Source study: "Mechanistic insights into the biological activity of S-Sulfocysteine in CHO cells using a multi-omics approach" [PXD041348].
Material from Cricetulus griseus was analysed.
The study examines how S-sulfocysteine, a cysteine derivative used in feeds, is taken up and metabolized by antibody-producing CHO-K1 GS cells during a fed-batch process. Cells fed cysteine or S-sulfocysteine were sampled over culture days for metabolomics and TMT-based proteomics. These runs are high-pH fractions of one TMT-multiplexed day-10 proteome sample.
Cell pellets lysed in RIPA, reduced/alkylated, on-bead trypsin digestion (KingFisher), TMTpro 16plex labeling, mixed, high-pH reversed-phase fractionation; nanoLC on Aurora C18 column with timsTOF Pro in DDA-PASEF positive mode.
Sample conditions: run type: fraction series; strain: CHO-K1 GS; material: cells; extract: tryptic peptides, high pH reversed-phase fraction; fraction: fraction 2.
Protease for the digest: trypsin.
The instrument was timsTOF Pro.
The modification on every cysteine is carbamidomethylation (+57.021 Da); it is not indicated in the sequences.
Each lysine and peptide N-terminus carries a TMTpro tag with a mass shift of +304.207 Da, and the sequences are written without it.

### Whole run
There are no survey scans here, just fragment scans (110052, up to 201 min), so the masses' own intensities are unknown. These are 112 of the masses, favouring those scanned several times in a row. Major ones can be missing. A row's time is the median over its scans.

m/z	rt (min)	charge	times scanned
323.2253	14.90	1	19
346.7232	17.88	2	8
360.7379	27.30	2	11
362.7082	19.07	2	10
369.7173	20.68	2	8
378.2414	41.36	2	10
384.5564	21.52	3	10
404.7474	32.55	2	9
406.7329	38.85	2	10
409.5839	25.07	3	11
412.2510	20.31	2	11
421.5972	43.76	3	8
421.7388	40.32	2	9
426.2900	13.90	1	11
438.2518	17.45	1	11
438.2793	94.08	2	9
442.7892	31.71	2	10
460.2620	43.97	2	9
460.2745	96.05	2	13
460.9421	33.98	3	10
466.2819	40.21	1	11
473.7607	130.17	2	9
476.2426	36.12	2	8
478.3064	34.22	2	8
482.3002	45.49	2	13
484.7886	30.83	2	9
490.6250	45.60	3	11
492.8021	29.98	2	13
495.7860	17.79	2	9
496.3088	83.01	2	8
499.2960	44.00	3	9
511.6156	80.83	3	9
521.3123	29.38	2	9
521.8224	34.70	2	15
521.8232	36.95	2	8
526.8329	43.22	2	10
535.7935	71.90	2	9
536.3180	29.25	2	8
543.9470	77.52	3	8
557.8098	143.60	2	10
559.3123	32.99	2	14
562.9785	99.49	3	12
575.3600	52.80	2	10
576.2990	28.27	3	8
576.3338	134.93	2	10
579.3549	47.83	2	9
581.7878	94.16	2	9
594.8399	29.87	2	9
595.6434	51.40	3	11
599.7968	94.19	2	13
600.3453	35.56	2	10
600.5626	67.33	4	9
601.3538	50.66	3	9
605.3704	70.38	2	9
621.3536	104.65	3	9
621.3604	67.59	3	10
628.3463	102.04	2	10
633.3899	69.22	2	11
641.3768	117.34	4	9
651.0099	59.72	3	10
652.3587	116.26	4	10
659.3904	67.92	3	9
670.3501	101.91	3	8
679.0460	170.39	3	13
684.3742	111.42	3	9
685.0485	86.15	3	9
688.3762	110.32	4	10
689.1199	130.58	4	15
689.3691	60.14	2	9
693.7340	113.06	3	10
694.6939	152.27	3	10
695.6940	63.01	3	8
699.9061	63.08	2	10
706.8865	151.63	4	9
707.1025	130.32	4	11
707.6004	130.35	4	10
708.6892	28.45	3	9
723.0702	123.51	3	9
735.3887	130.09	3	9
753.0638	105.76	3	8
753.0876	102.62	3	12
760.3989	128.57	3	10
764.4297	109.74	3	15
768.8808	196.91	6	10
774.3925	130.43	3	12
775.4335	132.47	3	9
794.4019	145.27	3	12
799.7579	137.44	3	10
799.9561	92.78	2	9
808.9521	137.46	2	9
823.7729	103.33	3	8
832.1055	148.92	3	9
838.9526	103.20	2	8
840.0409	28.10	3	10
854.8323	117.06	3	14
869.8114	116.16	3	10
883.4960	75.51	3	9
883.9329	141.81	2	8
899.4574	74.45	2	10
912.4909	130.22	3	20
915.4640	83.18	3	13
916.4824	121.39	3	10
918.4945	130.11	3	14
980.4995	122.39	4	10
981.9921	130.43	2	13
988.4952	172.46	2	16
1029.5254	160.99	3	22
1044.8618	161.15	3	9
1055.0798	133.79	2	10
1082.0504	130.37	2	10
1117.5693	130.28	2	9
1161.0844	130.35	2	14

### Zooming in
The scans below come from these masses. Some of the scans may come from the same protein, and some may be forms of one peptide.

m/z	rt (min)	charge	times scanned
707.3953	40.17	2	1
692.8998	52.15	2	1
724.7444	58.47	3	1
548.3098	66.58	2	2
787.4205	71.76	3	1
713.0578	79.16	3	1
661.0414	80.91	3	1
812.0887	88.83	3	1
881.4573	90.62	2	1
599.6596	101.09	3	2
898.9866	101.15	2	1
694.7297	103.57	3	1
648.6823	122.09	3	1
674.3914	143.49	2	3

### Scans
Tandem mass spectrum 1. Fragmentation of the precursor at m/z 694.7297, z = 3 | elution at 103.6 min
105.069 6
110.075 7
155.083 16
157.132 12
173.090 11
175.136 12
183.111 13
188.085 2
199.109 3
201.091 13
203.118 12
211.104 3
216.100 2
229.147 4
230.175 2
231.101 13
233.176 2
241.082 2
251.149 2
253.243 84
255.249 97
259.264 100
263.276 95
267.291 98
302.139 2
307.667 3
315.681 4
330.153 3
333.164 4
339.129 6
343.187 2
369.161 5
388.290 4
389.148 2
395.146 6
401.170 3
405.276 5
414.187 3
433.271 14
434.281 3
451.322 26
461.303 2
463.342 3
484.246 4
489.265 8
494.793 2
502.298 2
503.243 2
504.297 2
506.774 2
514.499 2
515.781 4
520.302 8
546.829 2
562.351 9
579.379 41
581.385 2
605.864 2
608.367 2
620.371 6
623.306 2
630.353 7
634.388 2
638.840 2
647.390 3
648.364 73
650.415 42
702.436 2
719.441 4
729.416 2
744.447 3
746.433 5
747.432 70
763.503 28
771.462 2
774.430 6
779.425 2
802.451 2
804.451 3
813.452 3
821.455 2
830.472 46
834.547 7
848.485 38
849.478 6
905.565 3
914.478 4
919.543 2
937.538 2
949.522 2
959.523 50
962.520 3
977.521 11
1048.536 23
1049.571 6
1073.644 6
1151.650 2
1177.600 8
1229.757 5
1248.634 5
Assignments:
| m/z | ion |
|---|---|
| 451.322 | y1 |
| 579.379 | y2 |
| 650.415 | y3 |
| 763.503 | y4 |
| 834.547 | y5 |
| 905.565 | y6 |
| 433.271 | b1 |
| 520.302 | b2 |
| 648.364 | b3 |
| 747.432 | b4 |
| 848.485 | b5 |
| 977.521 | b6 |
| 1177.600 | b8 |
| 1248.634 | b9 |
| 562.351 | y2-NH3 |
| 502.298 | b2-H2O |
| 630.353 | b3-H2O |
| 729.416 | b4-H2O |
| 830.472 | b5-H2O |
| 959.523 | b6-H2O |
| 405.276 | a1 |
| 620.371 | a3 |
| 719.441 | a4 |
| 949.522 | a6 |
Top candidate: QSQVTEAEAALAQK
Confidence: 99%

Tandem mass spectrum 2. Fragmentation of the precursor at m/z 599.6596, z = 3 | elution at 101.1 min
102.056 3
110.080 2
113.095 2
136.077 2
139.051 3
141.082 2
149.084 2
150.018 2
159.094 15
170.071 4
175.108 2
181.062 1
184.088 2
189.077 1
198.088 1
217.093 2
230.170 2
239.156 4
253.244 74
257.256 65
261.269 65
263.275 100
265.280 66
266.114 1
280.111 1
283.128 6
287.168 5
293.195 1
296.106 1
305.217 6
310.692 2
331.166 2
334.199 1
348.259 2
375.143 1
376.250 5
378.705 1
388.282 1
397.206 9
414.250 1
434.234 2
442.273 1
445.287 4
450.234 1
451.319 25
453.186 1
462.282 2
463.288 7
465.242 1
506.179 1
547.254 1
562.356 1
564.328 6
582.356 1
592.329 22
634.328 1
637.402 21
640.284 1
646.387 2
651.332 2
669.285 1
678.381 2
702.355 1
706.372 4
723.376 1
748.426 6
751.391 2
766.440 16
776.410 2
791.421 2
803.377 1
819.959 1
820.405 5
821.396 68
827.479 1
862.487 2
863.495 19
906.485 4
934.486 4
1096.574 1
Assignments:
| m/z | ion |
|---|---|
| 451.319 | y1 |
| 637.402 | y2 |
| 766.440 | y3 |
| 863.495 | y4 |
| 376.250 | b1 |
| 463.288 | b2 |
| 592.329 | b3 |
| 706.372 | b4 |
| 821.396 | b5 |
| 934.486 | b6 |
| 310.692 | y2-NH3(2+) |
| 748.426 | y3-H2O |
| 702.355 | y9-H2O(2+) |
| 803.377 | b5-H2O |
| 348.259 | a1 |
| 564.328 | a3 |
| 906.485 | a6 |
| 102.056 | Imm-E |
| 159.094 | Imm-W |
| 305.217 | cleaved tag |
Top candidate: ASENDLPEWK
Confidence: 99%

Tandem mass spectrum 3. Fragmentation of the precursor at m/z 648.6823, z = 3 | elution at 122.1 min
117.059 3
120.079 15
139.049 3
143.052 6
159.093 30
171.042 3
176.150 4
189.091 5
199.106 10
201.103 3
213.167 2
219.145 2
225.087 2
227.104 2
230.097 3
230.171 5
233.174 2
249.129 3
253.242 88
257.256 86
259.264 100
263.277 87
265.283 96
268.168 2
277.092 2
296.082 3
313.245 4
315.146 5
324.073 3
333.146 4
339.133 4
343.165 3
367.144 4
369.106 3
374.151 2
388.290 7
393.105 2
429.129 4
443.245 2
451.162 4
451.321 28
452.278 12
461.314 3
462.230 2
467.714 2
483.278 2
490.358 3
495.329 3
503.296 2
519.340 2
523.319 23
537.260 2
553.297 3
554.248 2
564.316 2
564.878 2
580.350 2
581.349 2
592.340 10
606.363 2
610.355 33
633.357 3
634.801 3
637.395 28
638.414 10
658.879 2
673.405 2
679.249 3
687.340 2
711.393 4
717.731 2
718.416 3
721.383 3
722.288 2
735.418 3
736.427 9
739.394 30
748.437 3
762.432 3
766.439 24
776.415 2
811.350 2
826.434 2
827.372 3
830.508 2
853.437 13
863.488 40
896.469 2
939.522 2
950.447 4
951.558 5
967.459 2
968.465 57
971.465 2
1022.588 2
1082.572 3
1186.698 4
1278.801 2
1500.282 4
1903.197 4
Against scan 2, this peptide measures about 147.07 Da heavier. The peaks in common include scan 2's y1, y2, y3 and y4. Moved by the same mass: that scan's b1 to 523.319 (b2 here), b2 to 610.355 (b3 here), b3 to 739.394 (b4 here), b4 to 853.437 (b5 here), b5 to 968.465 (b6 here).
Assignments:
| m/z | ion |
|---|---|
| 451.321 | y1 |
| 637.395 | y2 |
| 766.439 | y3 |
| 863.488 | y4 |
| 452.278 | b1 |
| 523.319 | b2 |
| 610.355 | b3 |
| 739.394 | b4 |
| 853.437 | b5 |
| 968.465 | b6 |
| 748.437 | y3-H2O |
| 592.340 | b3-H2O |
| 721.383 | b4-H2O |
| 950.447 | b6-H2O |
| 495.329 | a2 |
| 120.079 | Imm-F |
| 159.093 | Imm-W |
Top candidate: FASENDLPEWK
Confidence: 99%

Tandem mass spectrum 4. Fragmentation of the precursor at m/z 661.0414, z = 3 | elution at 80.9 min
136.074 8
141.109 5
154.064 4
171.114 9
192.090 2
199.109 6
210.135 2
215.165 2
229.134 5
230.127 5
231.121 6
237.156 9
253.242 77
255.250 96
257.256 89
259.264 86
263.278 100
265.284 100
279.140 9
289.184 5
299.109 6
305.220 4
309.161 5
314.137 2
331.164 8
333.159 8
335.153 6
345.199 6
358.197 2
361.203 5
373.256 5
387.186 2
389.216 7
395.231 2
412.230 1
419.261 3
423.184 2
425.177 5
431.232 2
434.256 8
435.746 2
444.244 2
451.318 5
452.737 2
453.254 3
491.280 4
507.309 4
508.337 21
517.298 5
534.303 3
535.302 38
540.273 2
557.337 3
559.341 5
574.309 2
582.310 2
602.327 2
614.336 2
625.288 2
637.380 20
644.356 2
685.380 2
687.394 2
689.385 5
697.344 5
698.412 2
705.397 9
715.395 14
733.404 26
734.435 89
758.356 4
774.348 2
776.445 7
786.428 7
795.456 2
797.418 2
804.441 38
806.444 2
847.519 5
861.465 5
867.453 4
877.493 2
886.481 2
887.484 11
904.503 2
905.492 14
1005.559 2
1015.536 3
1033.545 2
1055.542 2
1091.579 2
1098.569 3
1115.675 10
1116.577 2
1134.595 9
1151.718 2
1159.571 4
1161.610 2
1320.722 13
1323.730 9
Assignments:
| m/z | ion |
|---|---|
| 451.318 | y1 |
| 508.337 | y2 |
| 637.380 | y3 |
| 734.435 | y4 |
| 847.519 | y5 |
| 434.256 | b1 |
| 535.302 | b2 |
| 733.404 | b4 |
| 804.441 | b5 |
| 905.492 | b6 |
| 1033.545 | b7 |
| 1134.595 | b8 |
| 517.298 | b2-H2O |
| 715.395 | b4-H2O |
| 786.428 | b5-H2O |
| 887.484 | b6-H2O |
| 1015.536 | b7-H2O |
| 1116.577 | b8-H2O |
| 507.309 | a2 |
| 776.445 | a5 |
| 877.493 | a6 |
| 444.244 | int TQTL |
Top candidate: ETPTATQTLPEGK
Confidence: 99%

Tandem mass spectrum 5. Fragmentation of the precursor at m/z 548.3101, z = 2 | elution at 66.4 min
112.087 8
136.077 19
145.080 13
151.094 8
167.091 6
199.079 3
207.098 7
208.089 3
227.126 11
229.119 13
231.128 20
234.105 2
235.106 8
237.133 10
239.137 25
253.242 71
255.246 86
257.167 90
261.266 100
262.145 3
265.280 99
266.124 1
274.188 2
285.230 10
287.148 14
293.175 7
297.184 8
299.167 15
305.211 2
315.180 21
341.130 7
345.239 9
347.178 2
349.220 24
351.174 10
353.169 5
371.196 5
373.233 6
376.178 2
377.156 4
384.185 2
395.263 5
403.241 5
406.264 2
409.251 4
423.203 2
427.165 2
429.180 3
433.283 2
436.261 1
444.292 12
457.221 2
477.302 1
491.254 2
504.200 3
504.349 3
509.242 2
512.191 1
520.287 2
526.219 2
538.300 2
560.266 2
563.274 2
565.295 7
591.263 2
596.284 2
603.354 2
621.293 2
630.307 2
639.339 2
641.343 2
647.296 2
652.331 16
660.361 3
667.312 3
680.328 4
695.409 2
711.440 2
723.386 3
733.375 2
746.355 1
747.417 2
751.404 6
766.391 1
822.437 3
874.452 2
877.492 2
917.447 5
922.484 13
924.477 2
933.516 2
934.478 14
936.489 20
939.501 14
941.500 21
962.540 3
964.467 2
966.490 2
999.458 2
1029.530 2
Assignments:
| m/z | ion |
|---|---|
| 274.188 | y2 |
| 444.292 | y4 |
| 660.361 | y6 |
| 436.261 | b1 |
| 652.331 | b3 |
| 751.404 | b4 |
| 822.437 | b5 |
| 733.375 | b4-H2O |
| 112.087 | Imm-R-NH3 |
Top candidate: MTDVAVR
Confidence: 80%

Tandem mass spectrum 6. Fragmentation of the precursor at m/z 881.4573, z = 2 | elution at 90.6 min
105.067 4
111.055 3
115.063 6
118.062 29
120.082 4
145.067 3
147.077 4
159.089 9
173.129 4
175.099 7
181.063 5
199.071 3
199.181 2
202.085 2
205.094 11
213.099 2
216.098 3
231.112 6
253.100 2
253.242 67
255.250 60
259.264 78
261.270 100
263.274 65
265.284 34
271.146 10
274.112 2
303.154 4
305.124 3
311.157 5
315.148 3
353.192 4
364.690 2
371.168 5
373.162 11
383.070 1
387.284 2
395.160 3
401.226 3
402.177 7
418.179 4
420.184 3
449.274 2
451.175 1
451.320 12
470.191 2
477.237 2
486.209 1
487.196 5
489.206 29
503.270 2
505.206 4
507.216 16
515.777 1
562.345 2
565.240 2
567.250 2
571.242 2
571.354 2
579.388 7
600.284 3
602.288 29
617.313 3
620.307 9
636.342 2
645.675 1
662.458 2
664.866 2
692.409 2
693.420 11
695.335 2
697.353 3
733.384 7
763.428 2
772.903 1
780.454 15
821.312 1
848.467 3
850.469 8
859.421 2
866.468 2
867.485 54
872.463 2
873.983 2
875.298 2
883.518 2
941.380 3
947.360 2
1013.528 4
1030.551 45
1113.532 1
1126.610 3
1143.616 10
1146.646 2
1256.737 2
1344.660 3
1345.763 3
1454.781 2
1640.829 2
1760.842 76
Assignments: no ion series assigned
Top candidate: not identified

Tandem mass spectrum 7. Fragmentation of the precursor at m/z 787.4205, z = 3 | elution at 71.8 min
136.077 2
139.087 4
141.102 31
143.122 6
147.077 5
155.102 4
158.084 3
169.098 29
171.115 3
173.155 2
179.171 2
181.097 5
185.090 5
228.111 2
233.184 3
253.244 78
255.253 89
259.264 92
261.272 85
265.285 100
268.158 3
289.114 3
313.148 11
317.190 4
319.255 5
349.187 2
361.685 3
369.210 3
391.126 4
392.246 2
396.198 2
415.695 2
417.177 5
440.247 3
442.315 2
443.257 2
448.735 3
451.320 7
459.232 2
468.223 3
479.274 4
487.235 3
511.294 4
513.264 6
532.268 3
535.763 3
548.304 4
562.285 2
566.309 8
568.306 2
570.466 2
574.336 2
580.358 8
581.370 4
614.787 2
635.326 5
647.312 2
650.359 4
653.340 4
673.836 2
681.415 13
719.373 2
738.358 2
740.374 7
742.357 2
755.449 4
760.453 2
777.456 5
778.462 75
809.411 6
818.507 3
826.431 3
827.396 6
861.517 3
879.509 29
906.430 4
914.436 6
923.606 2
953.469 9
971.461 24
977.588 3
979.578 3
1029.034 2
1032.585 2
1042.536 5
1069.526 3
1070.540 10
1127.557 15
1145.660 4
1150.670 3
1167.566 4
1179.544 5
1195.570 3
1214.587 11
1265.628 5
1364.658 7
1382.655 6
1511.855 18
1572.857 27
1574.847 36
Assignments:
| m/z | ion |
|---|---|
| 451.320 | y1 |
| 580.358 | y2 |
| 681.415 | y3 |
| 778.462 | y4 |
| 879.509 | y5 |
| 392.246 | b1 |
| 479.274 | b2 |
| 566.309 | b3 |
| 653.340 | b4 |
| 740.374 | b5 |
| 827.396 | b6 |
| 914.436 | b7 |
| 971.461 | b8 |
| 1070.540 | b9 |
| 1127.557 | b10 |
| 1214.587 | b11 |
| 1382.655 | b13 |
| 760.453 | y4-H2O |
| 1032.585 | y7-NH3 |
| 548.304 | b3-H2O |
| 635.326 | b4-H2O |
| 1364.658 | b13-H2O |
| 1042.536 | a9 |
| 313.148 | int GSPA |
| 369.210 | int PAVT |
Top candidate: SSSSSSSGVGSPAVTPTEK
Confidence: 99%

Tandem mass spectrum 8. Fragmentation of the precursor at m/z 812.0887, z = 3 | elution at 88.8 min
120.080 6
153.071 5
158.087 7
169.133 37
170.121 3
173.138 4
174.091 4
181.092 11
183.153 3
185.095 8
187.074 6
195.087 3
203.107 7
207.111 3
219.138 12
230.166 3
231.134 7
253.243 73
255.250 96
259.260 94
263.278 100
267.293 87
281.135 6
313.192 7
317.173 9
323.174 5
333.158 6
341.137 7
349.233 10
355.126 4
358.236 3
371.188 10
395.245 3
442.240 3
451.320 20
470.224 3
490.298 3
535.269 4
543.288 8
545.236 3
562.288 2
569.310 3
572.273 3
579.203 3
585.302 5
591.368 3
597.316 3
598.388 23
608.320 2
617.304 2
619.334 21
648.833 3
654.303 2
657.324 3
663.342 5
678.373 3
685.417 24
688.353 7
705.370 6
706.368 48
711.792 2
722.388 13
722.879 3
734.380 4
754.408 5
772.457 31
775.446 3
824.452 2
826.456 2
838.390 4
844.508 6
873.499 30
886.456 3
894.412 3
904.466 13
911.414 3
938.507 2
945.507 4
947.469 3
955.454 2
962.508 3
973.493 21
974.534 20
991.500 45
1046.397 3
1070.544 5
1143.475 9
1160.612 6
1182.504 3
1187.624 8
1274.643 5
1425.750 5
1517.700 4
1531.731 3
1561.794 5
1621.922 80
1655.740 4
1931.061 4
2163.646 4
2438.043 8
Assignments:
| m/z | ion |
|---|---|
| 451.320 | y1 |
| 598.388 | y2 |
| 685.417 | y3 |
| 772.457 | y4 |
| 873.499 | y5 |
| 974.534 | y6 |
| 1160.612 | y8 |
| 722.388 | y11(2+) |
| 490.298 | b2 |
| 619.334 | b3 |
| 706.368 | b4 |
| 904.466 | b6 |
| 991.500 | b7 |
| 1187.624 | b9 |
| 1274.643 | b10 |
| 1561.794 | b13 |
| 543.288 | y7-H2O(2+) |
| 1425.750 | y11-H2O |
| 688.353 | b4-H2O |
| 886.456 | b6-H2O |
| 973.493 | b7-H2O |
| 1070.544 | b8-H2O |
| 678.373 | a4 |
| 470.224 | int PVSGE |
| 120.080 | Imm-F |
Top candidate: NAESPTSPVSGETTSSFK
Confidence: 99%

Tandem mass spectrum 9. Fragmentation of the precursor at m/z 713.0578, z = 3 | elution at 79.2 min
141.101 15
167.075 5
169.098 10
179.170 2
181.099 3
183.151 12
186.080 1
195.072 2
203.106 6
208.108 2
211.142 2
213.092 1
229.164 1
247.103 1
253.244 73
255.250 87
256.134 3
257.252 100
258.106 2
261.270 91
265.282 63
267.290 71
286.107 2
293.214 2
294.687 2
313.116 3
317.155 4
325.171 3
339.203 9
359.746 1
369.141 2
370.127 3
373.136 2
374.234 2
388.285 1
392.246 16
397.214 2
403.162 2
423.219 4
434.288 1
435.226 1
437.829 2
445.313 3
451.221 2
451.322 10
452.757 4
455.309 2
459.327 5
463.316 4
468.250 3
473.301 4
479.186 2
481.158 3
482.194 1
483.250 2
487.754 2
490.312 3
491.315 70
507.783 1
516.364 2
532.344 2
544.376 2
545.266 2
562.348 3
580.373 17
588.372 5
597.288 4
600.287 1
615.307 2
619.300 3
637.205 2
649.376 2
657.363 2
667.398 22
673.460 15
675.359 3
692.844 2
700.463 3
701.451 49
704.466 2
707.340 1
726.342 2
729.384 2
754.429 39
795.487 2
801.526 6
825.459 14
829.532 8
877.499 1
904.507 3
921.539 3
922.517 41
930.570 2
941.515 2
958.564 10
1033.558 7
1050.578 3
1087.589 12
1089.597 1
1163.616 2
Assignments:
| m/z | ion |
|---|---|
| 451.322 | y1 |
| 580.373 | y2 |
| 667.398 | y3 |
| 754.429 | y4 |
| 825.459 | y5 |
| 922.517 | y6 |
| 1050.578 | y7 |
| 392.246 | b1 |
| 491.315 | b2 |
| 588.372 | b3 |
| 701.451 | b4 |
| 958.564 | b6 |
| 1087.589 | b7 |
| 434.288 | y1-NH3 |
| 562.348 | y2-H2O |
| 649.376 | y3-H2O |
| 904.507 | y6-H2O |
| 452.757 | y6-H2O(2+) |
| 1033.558 | y7-NH3 |
| 473.301 | b2-H2O |
| 941.515 | b6-NH3 |
| 463.316 | a2 |
| 673.460 | a4 |
| 339.203 | int PIQ |
| 468.250 | int PIQE |
| 597.288 | int PIQEE |
Top candidate: SVPIQEEQPASSEK
Confidence: 99%

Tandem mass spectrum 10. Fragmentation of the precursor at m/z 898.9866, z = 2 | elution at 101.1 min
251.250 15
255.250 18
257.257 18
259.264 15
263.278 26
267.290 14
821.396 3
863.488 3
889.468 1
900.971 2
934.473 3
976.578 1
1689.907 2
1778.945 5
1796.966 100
Same neutral mass as scan 2, at another charge and at about the same time. Recurring here: that scan's b5, b6 and y4.
Assignments:
| m/z | ion |
|---|---|
| 863.488 | y4 |
| 976.578 | y5 |
| 821.396 | b5 |
| 934.473 | b6 |
| 1796.966 | prec |
Top candidate: ASENDLPEWK
Confidence: 60%

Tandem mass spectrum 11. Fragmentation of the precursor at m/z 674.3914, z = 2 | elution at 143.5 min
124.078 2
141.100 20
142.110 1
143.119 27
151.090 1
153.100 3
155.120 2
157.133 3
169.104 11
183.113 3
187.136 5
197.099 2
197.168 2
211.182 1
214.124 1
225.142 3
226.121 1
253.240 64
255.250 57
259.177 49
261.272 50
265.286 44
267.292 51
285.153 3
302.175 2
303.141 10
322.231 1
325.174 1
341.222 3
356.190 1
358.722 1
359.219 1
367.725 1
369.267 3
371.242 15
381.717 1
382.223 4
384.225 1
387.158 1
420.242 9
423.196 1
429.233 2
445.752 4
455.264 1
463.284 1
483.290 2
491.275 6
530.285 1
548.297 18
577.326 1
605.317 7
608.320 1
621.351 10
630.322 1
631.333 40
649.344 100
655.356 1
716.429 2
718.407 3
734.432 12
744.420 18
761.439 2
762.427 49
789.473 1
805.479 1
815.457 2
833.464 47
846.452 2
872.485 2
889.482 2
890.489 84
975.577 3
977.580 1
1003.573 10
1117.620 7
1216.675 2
Assignments: no ion series assigned
Top candidate: unidentified

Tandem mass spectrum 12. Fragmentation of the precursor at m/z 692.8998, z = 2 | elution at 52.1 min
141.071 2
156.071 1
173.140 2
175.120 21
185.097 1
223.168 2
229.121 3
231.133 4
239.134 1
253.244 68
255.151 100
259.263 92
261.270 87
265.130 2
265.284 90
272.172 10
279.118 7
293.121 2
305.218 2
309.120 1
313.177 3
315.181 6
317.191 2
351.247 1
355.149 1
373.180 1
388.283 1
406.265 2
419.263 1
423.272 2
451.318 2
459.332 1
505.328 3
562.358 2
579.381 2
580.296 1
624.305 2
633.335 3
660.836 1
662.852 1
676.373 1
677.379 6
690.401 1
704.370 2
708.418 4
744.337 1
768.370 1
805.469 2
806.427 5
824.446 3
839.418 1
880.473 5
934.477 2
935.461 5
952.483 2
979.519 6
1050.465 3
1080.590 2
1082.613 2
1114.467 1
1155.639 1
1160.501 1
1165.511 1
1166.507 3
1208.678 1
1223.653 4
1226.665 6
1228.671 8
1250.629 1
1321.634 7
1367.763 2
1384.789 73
Assignments:
| m/z | ion |
|---|---|
| 451.318 | y1 |
| 579.381 | y2 |
| 708.418 | y3 |
| 880.473 | y5 |
| 979.519 | y6 |
| 406.265 | b1 |
| 505.328 | b2 |
| 562.358 | b3 |
| 677.379 | b4 |
| 806.427 | b5 |
| 934.477 | b6 |
| 690.401 | y3-H2O |
| 1384.789 | prec |
Top candidate: TVGDEQK
Confidence: 90%

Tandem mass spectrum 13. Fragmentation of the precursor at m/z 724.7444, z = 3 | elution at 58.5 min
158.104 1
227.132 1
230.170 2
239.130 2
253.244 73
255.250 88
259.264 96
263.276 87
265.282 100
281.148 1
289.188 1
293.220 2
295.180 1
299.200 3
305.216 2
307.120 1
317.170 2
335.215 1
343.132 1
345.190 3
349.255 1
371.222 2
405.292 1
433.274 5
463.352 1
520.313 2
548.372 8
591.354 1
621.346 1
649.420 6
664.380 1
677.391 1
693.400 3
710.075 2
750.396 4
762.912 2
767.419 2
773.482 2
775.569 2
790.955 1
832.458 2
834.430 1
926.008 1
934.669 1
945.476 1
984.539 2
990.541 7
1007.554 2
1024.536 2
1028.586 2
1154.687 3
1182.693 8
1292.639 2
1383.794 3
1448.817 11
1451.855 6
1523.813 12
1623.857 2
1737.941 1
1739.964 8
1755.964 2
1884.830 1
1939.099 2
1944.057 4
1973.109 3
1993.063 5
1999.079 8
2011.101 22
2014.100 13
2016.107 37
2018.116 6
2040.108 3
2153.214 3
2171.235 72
Assignments:
| m/z | ion |
|---|---|
| 548.372 | y2 |
| 649.420 | y3 |
| 990.541 | y6 |
| 1739.964 | y10 |
| 433.274 | b1 |
| 520.313 | b2 |
| 621.346 | b3 |
| 750.396 | b4 |
| 1182.693 | b5 |
| 1523.813 | b8 |
| 305.216 | cleaved tag |
Top candidate: QSTEKPEDTPK
Confidence: 90%

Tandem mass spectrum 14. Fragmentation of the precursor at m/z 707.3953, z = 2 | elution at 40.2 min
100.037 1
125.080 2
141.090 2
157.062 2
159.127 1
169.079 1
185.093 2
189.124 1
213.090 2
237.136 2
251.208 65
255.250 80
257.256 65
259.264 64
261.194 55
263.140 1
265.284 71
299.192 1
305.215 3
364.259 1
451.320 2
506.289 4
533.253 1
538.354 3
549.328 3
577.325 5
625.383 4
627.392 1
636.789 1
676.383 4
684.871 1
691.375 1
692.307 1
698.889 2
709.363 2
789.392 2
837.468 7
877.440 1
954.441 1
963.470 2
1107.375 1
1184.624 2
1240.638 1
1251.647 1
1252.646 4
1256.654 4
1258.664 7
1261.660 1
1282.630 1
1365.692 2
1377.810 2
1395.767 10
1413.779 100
Assignments:
| m/z | ion |
|---|---|
| 451.320 | y1 |
| 538.354 | y2 |
| 625.383 | y3 |
| 837.468 | y5 |
| 506.289 | b2 |
| 577.325 | b3 |
| 963.470 | b7 |
| 549.328 | a3 |
| 698.889 | prec-NH3(2+) |
| 1413.779 | prec |
| 305.215 | cleaved tag |
Top candidate: SNAPDSSK
Confidence: 65%

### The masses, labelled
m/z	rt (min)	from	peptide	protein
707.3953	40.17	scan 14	SNAPDSSK (uncertain)	Spats2, if the peptide is right
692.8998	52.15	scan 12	TVGDEQK	Akap12
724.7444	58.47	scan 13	QSTEKPEDTPK	Akap12
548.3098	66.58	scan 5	MTDVAVR (uncertain)	Spats2, if the peptide is right
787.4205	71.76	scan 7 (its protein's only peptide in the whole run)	SSSSSSSGVGSPAVTPTEK	Srgap3 (rests on one peptide)
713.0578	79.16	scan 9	SVPIQEEQPASSEK	Spats2
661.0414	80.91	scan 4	ETPTATQTLPEGK	Akap12
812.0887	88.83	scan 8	NAESPTSPVSGETTSSFK	Akap12
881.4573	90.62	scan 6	not assigned	-
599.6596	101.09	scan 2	ASENDLPEWK	Ran-specific GTPase-activating protein (A0A061I7C8)
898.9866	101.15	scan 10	ASENDLPEWK (uncertain)	Ran-specific GTPase-activating protein (A0A061I7C8), if the peptide is right
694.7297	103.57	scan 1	QSQVTEAEAALAQK	Akap12
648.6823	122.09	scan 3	FASENDLPEWK	Ran-specific GTPase-activating protein (A0A061I7C8)
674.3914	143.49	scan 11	not assigned	-

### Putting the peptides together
- Scans 1, 4, 8, 12 and 13: 5 peptides of A kinase anchor protein 12 (Akap12, A0A8C2MXL0). These scans cover residues 220-230, 268-285, 644-650, 926-938 and 1179-1192 of its 1724 residues.
- Scans 2 and 3: 2 peptides of Ran-specific GTPase-activating protein (H671_4g12087, A0A061I7C8). These scans cover residues 76-86 of its 221 residues. Scan 10 may belong here too.